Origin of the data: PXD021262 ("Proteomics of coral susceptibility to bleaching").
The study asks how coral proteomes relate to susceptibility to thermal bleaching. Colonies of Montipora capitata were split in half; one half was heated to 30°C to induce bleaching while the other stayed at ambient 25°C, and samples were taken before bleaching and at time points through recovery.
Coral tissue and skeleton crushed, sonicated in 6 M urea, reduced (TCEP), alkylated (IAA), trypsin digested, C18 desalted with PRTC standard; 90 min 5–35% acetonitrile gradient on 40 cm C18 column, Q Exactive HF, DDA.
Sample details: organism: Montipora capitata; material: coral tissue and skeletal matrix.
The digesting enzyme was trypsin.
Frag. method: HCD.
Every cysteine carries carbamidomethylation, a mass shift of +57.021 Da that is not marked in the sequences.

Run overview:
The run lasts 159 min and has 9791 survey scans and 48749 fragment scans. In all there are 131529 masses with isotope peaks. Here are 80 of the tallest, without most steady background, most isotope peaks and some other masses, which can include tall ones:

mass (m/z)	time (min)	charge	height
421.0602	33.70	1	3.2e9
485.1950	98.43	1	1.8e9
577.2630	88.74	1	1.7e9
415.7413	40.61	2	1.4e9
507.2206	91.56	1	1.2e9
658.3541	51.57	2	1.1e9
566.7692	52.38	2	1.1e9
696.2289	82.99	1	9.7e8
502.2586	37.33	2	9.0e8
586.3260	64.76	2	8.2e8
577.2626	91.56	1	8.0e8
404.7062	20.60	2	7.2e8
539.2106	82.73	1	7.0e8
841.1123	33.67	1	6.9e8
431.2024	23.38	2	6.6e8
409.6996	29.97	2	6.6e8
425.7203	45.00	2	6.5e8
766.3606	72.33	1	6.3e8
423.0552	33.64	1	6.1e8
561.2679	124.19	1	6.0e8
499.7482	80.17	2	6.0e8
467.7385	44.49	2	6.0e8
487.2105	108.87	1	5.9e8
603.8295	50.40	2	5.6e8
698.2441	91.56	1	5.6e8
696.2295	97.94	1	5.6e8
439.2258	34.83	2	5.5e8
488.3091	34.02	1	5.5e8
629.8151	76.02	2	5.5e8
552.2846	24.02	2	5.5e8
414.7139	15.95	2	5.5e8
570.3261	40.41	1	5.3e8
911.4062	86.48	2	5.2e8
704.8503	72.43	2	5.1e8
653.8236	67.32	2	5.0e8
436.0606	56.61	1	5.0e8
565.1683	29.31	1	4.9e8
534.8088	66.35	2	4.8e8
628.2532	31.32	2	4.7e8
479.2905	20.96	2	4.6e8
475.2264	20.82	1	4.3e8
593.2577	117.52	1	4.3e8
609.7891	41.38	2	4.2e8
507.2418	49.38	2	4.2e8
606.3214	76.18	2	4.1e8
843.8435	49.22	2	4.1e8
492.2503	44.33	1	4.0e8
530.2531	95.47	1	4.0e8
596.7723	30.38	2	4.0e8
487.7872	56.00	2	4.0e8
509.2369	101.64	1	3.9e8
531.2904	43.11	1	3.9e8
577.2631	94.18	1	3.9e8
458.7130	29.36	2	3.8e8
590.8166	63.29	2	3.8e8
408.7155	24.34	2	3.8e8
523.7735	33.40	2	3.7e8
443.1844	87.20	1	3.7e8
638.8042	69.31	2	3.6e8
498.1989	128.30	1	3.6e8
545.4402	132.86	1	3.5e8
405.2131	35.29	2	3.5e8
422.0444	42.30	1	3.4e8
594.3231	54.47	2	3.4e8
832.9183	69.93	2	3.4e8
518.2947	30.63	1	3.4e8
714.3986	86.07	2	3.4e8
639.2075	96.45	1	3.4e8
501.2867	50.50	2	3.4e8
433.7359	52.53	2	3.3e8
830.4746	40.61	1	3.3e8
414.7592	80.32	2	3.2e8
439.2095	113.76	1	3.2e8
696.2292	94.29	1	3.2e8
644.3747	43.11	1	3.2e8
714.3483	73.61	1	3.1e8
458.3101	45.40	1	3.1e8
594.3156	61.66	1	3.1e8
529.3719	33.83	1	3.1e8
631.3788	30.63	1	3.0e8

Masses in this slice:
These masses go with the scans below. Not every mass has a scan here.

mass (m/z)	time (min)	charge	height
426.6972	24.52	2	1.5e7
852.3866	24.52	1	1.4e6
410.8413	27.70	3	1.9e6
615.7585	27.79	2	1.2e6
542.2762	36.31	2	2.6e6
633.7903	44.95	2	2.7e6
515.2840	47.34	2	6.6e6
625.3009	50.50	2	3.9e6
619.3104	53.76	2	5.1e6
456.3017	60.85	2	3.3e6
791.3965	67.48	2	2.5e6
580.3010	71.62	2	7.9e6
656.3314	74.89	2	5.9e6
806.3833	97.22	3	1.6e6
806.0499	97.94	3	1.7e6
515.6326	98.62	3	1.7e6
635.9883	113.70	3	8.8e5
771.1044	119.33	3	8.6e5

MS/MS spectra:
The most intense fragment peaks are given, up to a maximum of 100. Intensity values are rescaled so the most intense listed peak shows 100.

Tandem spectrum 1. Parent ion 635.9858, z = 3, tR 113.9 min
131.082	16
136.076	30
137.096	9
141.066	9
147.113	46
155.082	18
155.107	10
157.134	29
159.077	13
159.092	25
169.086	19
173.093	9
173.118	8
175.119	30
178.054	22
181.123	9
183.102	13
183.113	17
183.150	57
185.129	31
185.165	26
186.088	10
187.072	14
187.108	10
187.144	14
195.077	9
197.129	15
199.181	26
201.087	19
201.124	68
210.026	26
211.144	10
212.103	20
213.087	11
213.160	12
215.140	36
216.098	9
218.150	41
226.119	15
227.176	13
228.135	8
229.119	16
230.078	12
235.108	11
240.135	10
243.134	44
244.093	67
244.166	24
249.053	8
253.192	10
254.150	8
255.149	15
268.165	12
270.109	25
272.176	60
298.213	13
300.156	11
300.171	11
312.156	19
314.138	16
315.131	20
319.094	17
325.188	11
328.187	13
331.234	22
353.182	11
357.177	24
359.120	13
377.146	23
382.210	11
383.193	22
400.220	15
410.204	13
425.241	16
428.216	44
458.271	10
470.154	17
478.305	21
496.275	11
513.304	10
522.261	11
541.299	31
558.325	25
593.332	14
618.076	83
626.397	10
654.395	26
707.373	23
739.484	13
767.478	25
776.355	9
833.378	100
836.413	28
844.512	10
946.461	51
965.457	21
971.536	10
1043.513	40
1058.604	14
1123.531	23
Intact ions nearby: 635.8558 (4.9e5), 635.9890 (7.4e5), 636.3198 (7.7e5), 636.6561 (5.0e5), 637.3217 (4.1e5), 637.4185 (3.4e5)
Putative peptide: unknown

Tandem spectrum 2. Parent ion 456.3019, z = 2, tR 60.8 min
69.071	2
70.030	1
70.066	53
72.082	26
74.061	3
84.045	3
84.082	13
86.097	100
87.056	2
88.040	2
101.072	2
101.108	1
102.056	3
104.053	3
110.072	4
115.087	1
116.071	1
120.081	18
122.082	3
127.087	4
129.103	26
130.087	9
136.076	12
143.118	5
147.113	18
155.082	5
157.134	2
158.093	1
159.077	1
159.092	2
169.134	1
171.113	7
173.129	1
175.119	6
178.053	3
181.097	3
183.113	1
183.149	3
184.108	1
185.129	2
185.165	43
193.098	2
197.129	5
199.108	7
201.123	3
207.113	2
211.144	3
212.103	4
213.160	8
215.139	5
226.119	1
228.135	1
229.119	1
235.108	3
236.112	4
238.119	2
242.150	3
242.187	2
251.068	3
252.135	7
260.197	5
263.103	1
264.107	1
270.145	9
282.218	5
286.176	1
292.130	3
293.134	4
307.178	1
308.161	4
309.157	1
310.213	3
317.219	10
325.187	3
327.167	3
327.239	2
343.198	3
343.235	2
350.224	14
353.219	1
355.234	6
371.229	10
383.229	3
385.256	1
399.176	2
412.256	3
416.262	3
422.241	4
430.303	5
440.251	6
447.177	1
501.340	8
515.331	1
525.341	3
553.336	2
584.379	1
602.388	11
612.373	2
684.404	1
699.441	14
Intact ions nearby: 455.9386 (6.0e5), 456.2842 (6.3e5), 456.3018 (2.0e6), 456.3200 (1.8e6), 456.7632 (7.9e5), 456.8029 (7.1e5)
Putative peptide: IVPTAIGIK 0.99
Labelled peaks: {"147.113": "y1", "260.197": "y2", "317.219": "y3", "430.303": "y4", "501.340": "y5", "602.388": "y6", "699.441": "y7", "350.224": "y7²⁺", "213.160": "b2", "310.213": "b3", "129.103": "y1-H2O", "130.087": "y1-NH3", "242.187": "y2-H2O", "584.379": "y6-H2O", "185.165": "a2", "282.218": "a3", "143.118": "IG-CO internal", "157.134": "AI-CO internal", "169.134": "VP-CO internal", "171.113": "IG internal", "181.097": "PT-H2O internal", "185.129": "AI internal", "197.129": "VP internal", "199.108": "PT internal", "242.150": "AIG internal", "252.135": "PTA-H2O internal", "270.145": "PTA internal", "286.176": "TAI internal", "343.198": "TAIG internal", "355.234": "AIGI internal", "383.229": "PTAI internal", "440.251": "PTAIG internal", "553.336": "PTAIGI internal", "70.066": "immonium P", "72.082": "immonium V", "74.061": "immonium T", "84.082": "immonium K-NH3", "86.097": "immonium L/I", "101.108": "immonium K"}

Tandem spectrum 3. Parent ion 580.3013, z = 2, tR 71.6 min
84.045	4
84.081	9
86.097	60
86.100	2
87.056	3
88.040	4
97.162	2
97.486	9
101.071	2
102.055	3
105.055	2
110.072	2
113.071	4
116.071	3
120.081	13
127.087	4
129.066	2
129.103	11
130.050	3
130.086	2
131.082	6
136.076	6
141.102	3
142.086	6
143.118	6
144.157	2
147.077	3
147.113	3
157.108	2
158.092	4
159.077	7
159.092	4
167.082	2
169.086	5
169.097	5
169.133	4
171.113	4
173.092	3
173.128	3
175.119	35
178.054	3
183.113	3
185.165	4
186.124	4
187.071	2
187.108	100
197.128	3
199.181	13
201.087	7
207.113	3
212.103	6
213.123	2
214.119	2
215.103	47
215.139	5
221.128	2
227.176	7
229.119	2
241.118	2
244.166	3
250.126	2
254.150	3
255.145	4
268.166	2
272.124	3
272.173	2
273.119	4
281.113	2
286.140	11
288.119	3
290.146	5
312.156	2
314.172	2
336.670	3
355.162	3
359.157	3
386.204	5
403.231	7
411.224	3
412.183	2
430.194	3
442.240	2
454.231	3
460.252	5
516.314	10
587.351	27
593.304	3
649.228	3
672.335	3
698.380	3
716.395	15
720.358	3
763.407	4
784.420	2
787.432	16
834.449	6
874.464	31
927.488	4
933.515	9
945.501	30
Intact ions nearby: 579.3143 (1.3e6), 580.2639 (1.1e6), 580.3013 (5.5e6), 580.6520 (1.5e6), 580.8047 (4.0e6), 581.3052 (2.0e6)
Putative peptide: DVASAEALLDR 0.99
Labelled peaks: {"175.119": "y1", "290.146": "y2", "403.231": "y3", "516.314": "y4", "587.351": "y5", "716.395": "y6", "787.432": "y7", "874.464": "y8", "945.501": "y9", "215.103": "b2", "286.140": "b3", "157.108": "y1-H2O", "158.092": "y1-NH3", "273.119": "y2-NH3", "386.204": "y3-NH3", "698.380": "y6-H2O", "927.488": "y9-H2O", "355.162": "b4-H2O", "88.040": "a1", "187.108": "a2", "131.082": "AS-CO internal", "143.118": "VA-CO internal", "159.077": "AS internal", "171.113": "VA internal", "173.092": "AE-CO internal", "199.181": "LL-CO internal", "201.087": "AE internal", "227.176": "LL internal", "229.119": "LD internal", "272.124": "AEA internal", "288.119": "SAE internal", "314.172": "EAL internal", "359.157": "ASAE internal", "84.045": "immonium E-H2O", "86.097": "immonium L/I", "102.055": "immonium E"}

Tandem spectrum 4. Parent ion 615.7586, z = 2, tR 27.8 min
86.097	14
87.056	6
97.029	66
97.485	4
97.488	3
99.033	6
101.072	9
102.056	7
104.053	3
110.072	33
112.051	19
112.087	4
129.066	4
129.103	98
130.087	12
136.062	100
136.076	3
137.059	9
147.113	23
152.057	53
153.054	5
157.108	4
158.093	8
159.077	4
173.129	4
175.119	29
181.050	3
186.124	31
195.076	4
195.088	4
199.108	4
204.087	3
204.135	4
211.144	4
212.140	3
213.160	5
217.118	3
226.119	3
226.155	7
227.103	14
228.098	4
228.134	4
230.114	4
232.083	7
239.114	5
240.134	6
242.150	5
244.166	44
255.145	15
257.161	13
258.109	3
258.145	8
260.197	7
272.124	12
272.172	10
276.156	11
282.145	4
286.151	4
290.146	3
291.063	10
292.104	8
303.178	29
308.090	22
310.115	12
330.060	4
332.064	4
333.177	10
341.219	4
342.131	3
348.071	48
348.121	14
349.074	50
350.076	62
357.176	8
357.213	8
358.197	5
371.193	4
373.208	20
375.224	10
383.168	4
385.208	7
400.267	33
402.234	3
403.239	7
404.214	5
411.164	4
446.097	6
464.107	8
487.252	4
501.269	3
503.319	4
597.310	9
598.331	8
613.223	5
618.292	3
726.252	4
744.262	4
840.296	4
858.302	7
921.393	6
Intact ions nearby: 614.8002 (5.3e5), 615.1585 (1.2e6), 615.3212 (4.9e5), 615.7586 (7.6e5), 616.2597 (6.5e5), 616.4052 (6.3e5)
Putative peptide: DGHTSDMNPEK 0.90
Labelled peaks: {"147.113": "y1", "276.156": "y2", "373.208": "y3", "487.252": "y4", "618.292": "y5", "921.393": "y8", "310.115": "b3", "411.164": "b4", "613.223": "b6", "744.262": "b7", "858.302": "b8", "129.103": "y1-H2O", "130.087": "y1-NH3", "258.145": "y2-H2O", "292.104": "b3-H2O", "726.252": "b7-H2O", "840.296": "b8-H2O", "383.168": "a4", "87.056": "immonium N", "102.056": "immonium E", "104.053": "immonium M", "110.072": "immonium H"}

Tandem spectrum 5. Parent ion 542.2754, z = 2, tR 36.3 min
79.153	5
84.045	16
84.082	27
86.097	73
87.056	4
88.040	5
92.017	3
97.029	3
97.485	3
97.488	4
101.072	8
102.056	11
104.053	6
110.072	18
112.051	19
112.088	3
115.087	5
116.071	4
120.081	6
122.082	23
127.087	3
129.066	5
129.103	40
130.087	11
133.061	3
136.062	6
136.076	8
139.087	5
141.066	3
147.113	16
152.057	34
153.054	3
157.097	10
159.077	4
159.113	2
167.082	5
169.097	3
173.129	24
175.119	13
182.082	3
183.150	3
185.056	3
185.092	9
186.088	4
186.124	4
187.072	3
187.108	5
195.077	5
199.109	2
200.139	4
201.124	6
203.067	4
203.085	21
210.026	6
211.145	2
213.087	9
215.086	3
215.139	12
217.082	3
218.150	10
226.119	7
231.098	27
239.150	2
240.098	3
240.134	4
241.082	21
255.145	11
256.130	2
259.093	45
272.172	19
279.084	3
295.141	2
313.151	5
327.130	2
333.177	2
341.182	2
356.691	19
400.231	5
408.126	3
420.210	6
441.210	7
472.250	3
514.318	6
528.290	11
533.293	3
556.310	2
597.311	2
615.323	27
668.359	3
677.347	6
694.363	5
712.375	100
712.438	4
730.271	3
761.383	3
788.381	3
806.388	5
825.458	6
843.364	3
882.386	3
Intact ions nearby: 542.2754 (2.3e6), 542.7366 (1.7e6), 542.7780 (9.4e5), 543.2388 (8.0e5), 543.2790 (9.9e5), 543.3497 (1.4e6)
Putative peptide: EELPSQQPR 0.99
Labelled peaks: {"175.119": "y1", "272.172": "y2", "400.231": "y3", "528.290": "y4", "615.323": "y5", "712.375": "y6", "356.691": "y6²⁺", "825.458": "y7", "259.093": "b2", "255.145": "y2-NH3", "597.311": "y5-H2O", "694.363": "y6-H2O", "241.082": "b2-H2O", "102.056": "a1", "231.098": "a2", "157.097": "PS-CO internal", "167.082": "PS-H2O internal", "183.150": "LP-CO internal", "185.092": "PS internal", "211.145": "LP internal", "226.119": "QP internal", "295.141": "PSQ-H2O internal", "313.151": "PSQ internal", "441.210": "PSQQ internal", "84.045": "immonium E-H2O", "86.097": "immonium L/I", "101.072": "immonium Q", "112.088": "immonium R-NH3"}

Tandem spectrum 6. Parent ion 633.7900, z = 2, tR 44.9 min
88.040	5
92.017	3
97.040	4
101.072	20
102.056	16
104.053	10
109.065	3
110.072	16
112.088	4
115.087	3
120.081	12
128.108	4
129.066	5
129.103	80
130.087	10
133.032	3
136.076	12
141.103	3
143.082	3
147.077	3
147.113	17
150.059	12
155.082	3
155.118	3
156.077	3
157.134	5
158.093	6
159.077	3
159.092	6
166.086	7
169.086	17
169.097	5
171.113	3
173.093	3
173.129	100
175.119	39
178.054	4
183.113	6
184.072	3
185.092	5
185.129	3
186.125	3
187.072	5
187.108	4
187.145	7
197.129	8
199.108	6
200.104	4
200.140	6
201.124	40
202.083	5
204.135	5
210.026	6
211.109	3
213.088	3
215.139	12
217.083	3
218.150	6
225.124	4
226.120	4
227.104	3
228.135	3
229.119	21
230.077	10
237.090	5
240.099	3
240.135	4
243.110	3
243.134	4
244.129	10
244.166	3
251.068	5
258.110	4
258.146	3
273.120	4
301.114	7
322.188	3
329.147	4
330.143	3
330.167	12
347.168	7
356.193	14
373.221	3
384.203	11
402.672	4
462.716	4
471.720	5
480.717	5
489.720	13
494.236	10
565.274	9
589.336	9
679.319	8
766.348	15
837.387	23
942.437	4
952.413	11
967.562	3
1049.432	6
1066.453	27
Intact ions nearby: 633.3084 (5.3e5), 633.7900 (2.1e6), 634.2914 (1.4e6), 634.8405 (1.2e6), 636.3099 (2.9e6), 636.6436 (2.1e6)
Putative peptide: TVNDASNAFGDR 0.99
Labelled peaks: {"175.119": "y1", "347.168": "y3", "494.236": "y4", "565.274": "y5", "679.319": "y6", "766.348": "y7", "837.387": "y8", "952.413": "y9", "1066.453": "y10", "201.124": "b2", "158.093": "y1-NH3", "273.120": "y2-NH3", "330.143": "y3-NH3", "1049.432": "y10-NH3", "183.113": "b2-H2O", "173.129": "a2", "301.114": "NDA internal", "329.147": "VND internal", "88.040": "immonium D", "112.088": "immonium R-NH3", "120.081": "immonium F"}

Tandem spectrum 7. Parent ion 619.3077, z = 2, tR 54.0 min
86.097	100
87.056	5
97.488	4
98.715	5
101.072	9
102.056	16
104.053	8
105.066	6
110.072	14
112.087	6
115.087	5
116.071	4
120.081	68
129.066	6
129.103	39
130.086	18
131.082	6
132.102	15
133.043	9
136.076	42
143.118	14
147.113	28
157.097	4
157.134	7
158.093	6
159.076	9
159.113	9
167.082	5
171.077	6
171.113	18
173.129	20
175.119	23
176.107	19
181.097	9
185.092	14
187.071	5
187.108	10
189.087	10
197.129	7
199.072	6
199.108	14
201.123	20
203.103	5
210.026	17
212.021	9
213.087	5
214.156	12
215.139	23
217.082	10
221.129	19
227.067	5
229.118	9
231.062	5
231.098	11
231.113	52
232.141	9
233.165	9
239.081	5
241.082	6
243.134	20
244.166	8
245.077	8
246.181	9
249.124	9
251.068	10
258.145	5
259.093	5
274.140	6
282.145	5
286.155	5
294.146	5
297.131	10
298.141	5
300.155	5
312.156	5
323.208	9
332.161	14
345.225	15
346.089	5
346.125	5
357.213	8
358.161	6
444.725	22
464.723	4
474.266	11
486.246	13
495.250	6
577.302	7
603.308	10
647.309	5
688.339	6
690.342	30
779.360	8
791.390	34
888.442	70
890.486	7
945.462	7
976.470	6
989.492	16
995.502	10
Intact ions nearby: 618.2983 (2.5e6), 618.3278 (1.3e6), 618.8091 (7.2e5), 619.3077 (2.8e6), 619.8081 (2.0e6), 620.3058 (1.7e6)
Putative peptide: FTTPTSEEIGR 0.99
Labelled peaks: {"175.119": "y1", "232.141": "y2", "345.225": "y3", "474.266": "y4", "603.308": "y5", "690.342": "y6", "791.390": "y7", "888.442": "y8", "444.725": "y8²⁺", "989.492": "y9", "495.250": "y9²⁺", "249.124": "b2", "158.093": "y1-NH3", "486.246": "y9-H2O²⁺", "231.113": "b2-H2O", "332.161": "b3-H2O", "221.129": "a2", "143.118": "IG-CO internal", "171.077": "TS-H2O internal", "171.113": "IG internal", "181.097": "TP-H2O internal", "185.092": "TT-H2O internal", "189.087": "TS internal", "199.072": "SE-H2O internal", "199.108": "TP internal", "203.103": "TT internal", "215.139": "EI-CO internal", "217.082": "SE internal", "231.098": "EE-CO internal", "241.082": "EE-H2O internal", "243.134": "EI internal", "259.093": "EE internal", "282.145": "TTP-H2O internal", "300.155": "TTP internal", "346.125": "SEE internal", "86.097": "immonium L/I", "102.056": "immonium E", "112.087": "immonium R-NH3", "120.081": "immonium F"}

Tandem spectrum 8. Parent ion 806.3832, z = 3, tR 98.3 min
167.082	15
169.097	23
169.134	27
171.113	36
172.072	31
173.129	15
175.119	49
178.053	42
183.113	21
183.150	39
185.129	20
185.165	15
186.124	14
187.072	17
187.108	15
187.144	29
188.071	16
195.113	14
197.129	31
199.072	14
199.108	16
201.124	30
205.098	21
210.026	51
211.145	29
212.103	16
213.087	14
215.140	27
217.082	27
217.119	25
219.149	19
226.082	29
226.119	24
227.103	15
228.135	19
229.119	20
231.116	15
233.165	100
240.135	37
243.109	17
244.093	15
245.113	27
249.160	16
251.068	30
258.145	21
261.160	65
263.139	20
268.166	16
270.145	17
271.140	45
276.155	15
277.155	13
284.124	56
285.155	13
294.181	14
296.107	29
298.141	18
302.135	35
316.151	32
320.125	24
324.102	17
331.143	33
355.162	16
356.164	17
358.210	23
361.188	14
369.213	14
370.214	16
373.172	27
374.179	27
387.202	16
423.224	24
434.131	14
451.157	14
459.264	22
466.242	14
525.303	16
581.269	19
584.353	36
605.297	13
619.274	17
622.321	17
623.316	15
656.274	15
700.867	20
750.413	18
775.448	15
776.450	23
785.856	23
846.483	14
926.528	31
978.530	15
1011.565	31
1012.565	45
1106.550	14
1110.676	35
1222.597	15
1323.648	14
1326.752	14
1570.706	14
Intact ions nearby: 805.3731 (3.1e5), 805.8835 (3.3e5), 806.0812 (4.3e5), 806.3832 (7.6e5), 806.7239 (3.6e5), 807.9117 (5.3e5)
Putative peptide: LFVGNVSESCTEDDLKQAFEK isolated at M+1 0.45; LFVGN(deam)VSESCTEDDLKQAFEK 0.40
Labelled peaks (best match): {"276.155": "y2", "423.224": "y3", "622.321": "y5", "750.413": "y6", "978.530": "y8", "1222.597": "y10", "1323.648": "y11", "1570.706": "y13", "785.856": "y13²⁺", "261.160": "b2", "258.145": "y2-H2O", "605.297": "y5-NH3", "233.165": "a2"}

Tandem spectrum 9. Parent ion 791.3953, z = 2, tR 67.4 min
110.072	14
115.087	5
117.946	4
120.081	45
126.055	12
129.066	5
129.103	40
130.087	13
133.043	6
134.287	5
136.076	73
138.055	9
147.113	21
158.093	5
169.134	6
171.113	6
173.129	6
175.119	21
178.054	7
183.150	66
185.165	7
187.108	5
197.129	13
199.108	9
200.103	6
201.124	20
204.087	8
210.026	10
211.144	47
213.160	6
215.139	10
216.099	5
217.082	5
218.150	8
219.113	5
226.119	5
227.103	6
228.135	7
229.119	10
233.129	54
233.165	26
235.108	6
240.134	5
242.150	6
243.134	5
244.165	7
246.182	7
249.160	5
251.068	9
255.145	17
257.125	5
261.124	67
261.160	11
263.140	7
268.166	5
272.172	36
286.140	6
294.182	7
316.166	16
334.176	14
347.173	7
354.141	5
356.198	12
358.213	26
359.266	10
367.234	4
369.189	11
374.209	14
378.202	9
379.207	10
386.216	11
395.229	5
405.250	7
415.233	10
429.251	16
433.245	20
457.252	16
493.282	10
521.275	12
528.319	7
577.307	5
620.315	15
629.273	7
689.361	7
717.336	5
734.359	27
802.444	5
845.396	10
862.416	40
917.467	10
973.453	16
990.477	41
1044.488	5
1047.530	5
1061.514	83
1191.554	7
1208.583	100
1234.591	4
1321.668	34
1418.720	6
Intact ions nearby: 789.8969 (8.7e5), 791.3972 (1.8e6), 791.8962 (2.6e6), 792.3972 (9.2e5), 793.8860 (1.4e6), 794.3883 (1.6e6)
Putative peptide: YPIFAQQNYANPR 0.99
Labelled peaks: {"175.119": "y1", "272.172": "y2", "386.216": "y3", "457.252": "y4", "620.315": "y5", "734.359": "y6", "862.416": "y7", "990.477": "y8", "1061.514": "y9", "1208.583": "y10", "1321.668": "y11", "1418.720": "y12", "261.124": "b2", "374.209": "b3", "521.275": "b4", "158.093": "y1-NH3", "255.145": "y2-NH3", "369.189": "y3-NH3", "717.336": "y6-NH3", "845.396": "y7-NH3", "973.453": "y8-NH3", "1044.488": "y9-NH3", "1191.554": "y10-NH3", "356.198": "b3-H2O", "233.129": "a2", "493.282": "a4", "183.150": "PI-CO internal", "200.103": "AQ internal", "211.144": "PI internal", "219.113": "FA internal", "233.165": "IF-CO internal", "235.108": "YA internal", "257.125": "QQ internal", "261.160": "IF internal", "347.173": "FAQ internal", "358.213": "PIF internal", "429.251": "PIFA internal", "120.081": "immonium F", "136.076": "immonium Y"}

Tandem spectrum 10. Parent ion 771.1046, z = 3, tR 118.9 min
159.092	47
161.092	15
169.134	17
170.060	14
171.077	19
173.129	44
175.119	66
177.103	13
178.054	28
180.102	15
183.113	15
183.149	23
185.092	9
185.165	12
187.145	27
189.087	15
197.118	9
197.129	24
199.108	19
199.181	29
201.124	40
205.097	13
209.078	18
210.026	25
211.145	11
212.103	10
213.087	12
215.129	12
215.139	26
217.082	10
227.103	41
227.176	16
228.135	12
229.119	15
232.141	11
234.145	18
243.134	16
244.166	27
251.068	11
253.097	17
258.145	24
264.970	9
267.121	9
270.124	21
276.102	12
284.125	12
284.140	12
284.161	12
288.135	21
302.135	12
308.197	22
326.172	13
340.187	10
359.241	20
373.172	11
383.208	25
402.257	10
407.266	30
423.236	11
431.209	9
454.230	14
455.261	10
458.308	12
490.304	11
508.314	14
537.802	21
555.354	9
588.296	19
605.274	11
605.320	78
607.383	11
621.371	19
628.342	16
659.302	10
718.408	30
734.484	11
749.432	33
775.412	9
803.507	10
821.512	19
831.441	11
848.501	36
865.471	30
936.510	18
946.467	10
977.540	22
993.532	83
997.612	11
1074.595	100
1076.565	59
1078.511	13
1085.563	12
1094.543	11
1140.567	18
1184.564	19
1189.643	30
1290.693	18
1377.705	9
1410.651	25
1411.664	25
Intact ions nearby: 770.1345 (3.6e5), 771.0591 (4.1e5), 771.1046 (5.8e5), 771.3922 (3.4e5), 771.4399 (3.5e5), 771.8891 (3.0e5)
Putative peptide: LSPPLVTLLSSEPEVQYVALR 0.99
Labelled peaks: {"175.119": "y1", "359.241": "y3", "458.308": "y4", "621.371": "y5", "749.432": "y6", "848.501": "y7", "977.540": "y8", "1074.595": "y9", "537.802": "y9²⁺", "1377.705": "y12", "201.124": "b2", "508.314": "b5", "607.383": "b6", "821.512": "b8", "183.113": "b2-H2O", "490.304": "b5-H2O", "803.507": "b8-H2O", "173.129": "a2", "308.197": "PPL internal", "326.172": "PEV internal", "407.266": "PPLV internal", "454.230": "PEVQ internal"}

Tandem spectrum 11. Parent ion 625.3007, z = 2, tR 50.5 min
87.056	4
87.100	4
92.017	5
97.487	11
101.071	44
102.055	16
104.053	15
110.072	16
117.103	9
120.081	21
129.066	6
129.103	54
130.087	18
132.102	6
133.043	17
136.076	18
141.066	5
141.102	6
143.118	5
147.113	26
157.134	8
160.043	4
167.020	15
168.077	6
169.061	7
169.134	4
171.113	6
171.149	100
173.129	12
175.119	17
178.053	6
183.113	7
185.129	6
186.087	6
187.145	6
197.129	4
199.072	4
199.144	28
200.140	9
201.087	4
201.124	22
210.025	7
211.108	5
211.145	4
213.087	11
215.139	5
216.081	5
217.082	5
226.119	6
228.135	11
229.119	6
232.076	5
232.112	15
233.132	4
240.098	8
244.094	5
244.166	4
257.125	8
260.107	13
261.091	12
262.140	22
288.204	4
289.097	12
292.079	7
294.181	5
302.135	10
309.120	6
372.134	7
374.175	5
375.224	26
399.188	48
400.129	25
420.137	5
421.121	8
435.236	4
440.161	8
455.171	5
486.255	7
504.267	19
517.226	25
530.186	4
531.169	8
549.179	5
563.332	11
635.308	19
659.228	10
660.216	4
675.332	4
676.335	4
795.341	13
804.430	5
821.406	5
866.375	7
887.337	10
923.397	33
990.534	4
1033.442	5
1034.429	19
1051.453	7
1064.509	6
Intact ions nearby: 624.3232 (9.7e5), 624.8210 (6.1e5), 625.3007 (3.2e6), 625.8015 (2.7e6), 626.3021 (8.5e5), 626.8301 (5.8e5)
Putative peptide: VVQGACMELDK 0.99
Labelled peaks: {"147.113": "y1", "262.140": "y2", "375.224": "y3", "504.267": "y4", "635.308": "y5", "795.341": "y6", "866.375": "y7", "923.397": "y8", "1051.453": "y9", "199.144": "b2", "129.103": "y1-H2O", "130.087": "y1-NH3", "486.255": "y4-H2O", "1033.442": "y9-H2O", "1034.429": "y9-NH3", "517.226": "y9-H2O²⁺", "171.149": "a2", "257.125": "QGA internal", "289.097": "GAC internal", "374.175": "MEL internal", "420.137": "GACM internal", "421.121": "CME internal", "101.071": "immonium Q", "102.055": "immonium E", "104.053": "immonium M", "133.043": "immonium C(cam)"}

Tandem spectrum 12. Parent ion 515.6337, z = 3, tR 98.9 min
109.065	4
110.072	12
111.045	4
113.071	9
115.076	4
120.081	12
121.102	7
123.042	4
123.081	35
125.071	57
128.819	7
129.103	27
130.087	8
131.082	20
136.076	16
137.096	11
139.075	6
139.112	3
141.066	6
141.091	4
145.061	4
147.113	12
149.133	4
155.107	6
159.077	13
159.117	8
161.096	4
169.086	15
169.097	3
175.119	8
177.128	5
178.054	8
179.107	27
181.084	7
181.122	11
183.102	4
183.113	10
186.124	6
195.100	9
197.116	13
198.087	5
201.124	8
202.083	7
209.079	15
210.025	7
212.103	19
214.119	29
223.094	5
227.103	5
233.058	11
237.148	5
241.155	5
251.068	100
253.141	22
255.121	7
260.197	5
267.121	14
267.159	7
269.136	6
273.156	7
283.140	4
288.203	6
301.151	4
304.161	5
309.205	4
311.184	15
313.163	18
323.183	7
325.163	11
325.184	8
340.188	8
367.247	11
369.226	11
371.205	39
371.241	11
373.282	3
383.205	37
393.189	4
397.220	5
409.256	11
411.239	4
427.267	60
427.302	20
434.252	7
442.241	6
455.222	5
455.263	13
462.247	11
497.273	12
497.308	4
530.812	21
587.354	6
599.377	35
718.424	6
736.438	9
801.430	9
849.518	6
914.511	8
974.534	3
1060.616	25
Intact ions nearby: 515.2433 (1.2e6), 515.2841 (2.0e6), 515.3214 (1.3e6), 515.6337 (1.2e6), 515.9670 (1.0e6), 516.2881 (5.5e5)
Putative peptide: ASGGVLPNIHPELLK 0.99
Labelled peaks: {"147.113": "y1", "260.197": "y2", "373.282": "y3", "599.377": "y5", "736.438": "y6", "849.518": "y7", "1060.616": "y9", "530.812": "y9²⁺", "587.354": "y10²⁺", "159.077": "b2", "129.103": "y1-H2O", "130.087": "y1-NH3", "718.424": "y6-H2O", "141.066": "b2-H2O", "198.087": "b3-H2O", "131.082": "a2", "110.072": "immonium H"}

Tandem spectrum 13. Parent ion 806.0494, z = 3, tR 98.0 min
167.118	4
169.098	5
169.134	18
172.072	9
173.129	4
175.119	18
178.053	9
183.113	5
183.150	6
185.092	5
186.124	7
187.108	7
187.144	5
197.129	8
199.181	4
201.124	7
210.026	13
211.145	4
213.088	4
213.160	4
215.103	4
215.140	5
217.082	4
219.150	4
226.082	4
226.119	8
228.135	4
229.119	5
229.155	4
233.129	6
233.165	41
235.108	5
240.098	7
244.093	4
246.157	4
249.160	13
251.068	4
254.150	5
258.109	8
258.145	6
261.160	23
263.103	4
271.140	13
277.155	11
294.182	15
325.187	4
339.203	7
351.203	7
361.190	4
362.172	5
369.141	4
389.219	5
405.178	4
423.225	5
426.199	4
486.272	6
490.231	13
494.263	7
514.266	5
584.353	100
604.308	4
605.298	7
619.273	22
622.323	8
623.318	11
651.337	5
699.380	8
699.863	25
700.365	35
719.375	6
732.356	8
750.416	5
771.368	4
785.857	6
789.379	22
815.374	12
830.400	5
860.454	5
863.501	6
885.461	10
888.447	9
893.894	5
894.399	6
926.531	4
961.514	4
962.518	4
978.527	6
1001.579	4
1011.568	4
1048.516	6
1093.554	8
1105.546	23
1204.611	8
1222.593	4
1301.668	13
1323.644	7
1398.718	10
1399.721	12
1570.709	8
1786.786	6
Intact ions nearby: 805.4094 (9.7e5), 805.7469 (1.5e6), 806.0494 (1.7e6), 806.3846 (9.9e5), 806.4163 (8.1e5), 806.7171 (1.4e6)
Putative peptide: LFVGNVSESCTEDDLKQAFEK 0.99
Labelled peaks: {"423.225": "y3", "494.263": "y4", "622.323": "y5", "750.416": "y6", "863.501": "y7", "978.527": "y8", "1093.554": "y9", "1222.593": "y10", "1323.644": "y11", "1570.709": "y13", "785.857": "y13²⁺", "1786.786": "y15", "893.894": "y15²⁺", "261.160": "b2", "258.145": "y2-H2O", "604.308": "y5-H2O", "605.298": "y5-NH3", "514.266": "b5-NH3", "699.380": "b7-H2O", "700.365": "b7-NH3", "233.165": "a2", "271.140": "VGN internal", "894.399": "y15²⁺ M+1"}

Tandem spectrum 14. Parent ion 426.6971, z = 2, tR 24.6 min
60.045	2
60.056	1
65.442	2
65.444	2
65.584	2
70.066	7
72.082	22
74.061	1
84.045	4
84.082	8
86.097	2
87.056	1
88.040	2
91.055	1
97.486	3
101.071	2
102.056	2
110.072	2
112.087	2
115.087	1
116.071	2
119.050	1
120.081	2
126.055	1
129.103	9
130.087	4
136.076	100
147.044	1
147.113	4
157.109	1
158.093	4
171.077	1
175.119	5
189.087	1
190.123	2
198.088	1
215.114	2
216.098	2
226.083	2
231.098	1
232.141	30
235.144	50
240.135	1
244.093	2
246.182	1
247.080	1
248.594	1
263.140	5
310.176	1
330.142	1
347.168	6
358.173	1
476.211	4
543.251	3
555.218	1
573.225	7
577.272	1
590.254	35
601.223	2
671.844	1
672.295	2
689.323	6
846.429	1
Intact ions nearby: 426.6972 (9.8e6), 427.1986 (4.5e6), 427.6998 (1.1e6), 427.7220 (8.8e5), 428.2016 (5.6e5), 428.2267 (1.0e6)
Putative peptide: YVNEDGR 0.99
Labelled peaks: {"175.119": "y1", "232.141": "y2", "347.168": "y3", "476.211": "y4", "590.254": "y5", "689.323": "y6", "263.140": "b2", "157.109": "y1-H2O", "158.093": "y1-NH3", "215.114": "y2-NH3", "330.142": "y3-NH3", "573.225": "y5-NH3", "672.295": "y6-NH3", "235.144": "a2", "216.098": "NE-CO internal", "226.083": "NE-H2O internal", "244.093": "NE internal", "72.082": "immonium V", "84.045": "immonium E-H2O", "87.056": "immonium N", "88.040": "immonium D", "102.056": "immonium E", "112.087": "immonium R-NH3", "136.076": "immonium Y"}

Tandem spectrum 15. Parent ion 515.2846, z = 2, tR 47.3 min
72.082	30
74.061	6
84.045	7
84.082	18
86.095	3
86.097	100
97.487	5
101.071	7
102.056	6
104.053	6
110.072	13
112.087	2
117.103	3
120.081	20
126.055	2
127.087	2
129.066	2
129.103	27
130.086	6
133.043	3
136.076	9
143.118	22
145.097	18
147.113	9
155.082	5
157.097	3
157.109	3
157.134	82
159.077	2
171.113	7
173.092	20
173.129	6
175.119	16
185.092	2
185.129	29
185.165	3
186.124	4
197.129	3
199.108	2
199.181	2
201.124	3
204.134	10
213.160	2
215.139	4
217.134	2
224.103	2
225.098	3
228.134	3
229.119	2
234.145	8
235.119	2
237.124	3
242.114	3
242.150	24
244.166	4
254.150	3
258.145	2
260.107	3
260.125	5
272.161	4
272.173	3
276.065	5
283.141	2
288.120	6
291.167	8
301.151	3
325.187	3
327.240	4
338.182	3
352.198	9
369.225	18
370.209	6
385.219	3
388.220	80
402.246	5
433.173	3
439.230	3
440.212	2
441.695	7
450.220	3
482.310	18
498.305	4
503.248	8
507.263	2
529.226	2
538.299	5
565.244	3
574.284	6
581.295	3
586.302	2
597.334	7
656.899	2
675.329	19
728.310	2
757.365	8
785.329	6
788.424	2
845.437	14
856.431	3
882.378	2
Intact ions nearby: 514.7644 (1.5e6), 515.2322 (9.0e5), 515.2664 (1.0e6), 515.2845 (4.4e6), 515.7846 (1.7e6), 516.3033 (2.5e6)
Putative peptide: AIGITADPSGK 0.99
Labelled peaks: {"147.113": "y1", "204.134": "y2", "291.167": "y3", "388.220": "y4", "503.248": "y5", "574.284": "y6", "675.329": "y7", "845.437": "y9", "185.129": "b2", "242.150": "b3", "129.103": "y1-H2O", "130.086": "y1-NH3", "186.124": "y2-H2O", "370.209": "y4-H2O", "157.134": "a2", "143.118": "IG-CO internal", "145.097": "TA-CO internal", "155.082": "TA-H2O internal", "157.097": "PS-CO internal", "171.113": "IG internal", "173.092": "TA internal", "185.092": "PS internal", "197.129": "IT-H2O internal", "215.139": "IT internal", "224.103": "PSG-H2O internal", "242.114": "PSG internal", "254.150": "GIT-H2O internal", "272.161": "GIT internal", "288.120": "TAD internal", "74.061": "immonium T", "84.082": "immonium K-NH3", "86.097": "immonium L/I"}

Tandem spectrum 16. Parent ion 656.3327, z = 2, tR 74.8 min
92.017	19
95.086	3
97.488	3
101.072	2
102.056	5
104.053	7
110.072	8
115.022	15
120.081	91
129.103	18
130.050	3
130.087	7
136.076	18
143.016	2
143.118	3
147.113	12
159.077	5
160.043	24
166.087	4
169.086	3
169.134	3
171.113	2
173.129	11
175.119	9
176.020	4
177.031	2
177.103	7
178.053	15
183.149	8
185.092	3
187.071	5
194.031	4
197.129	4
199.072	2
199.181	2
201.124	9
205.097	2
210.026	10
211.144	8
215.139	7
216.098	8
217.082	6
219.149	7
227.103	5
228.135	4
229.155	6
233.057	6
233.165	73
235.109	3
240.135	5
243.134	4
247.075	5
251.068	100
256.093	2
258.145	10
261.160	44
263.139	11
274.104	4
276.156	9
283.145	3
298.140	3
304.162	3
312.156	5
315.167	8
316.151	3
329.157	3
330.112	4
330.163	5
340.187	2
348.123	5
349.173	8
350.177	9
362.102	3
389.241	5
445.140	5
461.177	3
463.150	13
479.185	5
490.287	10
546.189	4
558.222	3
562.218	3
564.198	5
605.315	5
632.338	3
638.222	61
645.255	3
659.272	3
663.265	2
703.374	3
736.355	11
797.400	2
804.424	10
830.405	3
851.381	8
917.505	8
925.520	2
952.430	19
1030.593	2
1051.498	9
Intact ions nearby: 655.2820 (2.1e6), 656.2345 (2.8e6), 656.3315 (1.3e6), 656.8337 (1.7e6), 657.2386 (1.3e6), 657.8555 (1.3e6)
Putative peptide: LFVTDMDTIEK 0.99
Labelled peaks: {"147.113": "y1", "276.156": "y2", "389.241": "y3", "490.287": "y4", "605.315": "y5", "736.355": "y6", "851.381": "y7", "952.430": "y8", "1051.498": "y9", "261.160": "b2", "129.103": "y1-H2O", "130.087": "y1-NH3", "258.145": "y2-H2O", "233.165": "a2", "298.140": "VTD-H2O internal", "316.151": "VTD internal", "330.112": "TDM-H2O internal", "348.123": "TDM internal", "362.102": "DMD internal", "463.150": "TDMD internal", "102.056": "immonium E", "104.053": "immonium M", "120.081": "immonium F"}

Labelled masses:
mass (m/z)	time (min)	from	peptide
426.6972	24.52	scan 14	YVNEDGR
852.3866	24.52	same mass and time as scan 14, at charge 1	YVNEDGR
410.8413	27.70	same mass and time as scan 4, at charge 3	DGHTSDMNPEK
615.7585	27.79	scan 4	DGHTSDMNPEK
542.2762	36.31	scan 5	EELPSQQPR
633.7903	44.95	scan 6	TVNDASNAFGDR
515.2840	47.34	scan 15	AIGITADPSGK
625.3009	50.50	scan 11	VVQGACMELDK
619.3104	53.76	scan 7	FTTPTSEEIGR
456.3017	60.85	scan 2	IVPTAIGIK
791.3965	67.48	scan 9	YPIFAQQNYANPR
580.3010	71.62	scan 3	DVASAEALLDR
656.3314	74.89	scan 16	LFVTDMDTIEK
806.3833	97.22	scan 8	LFVGNVSESCTEDDLKQAFEK isolated at M+1 (uncertain)
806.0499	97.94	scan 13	LFVGNVSESCTEDDLKQAFEK
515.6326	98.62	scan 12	ASGGVLPNIHPELLK
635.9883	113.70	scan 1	unassigned
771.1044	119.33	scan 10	LSPPLVTLLSSEPEVQYVALR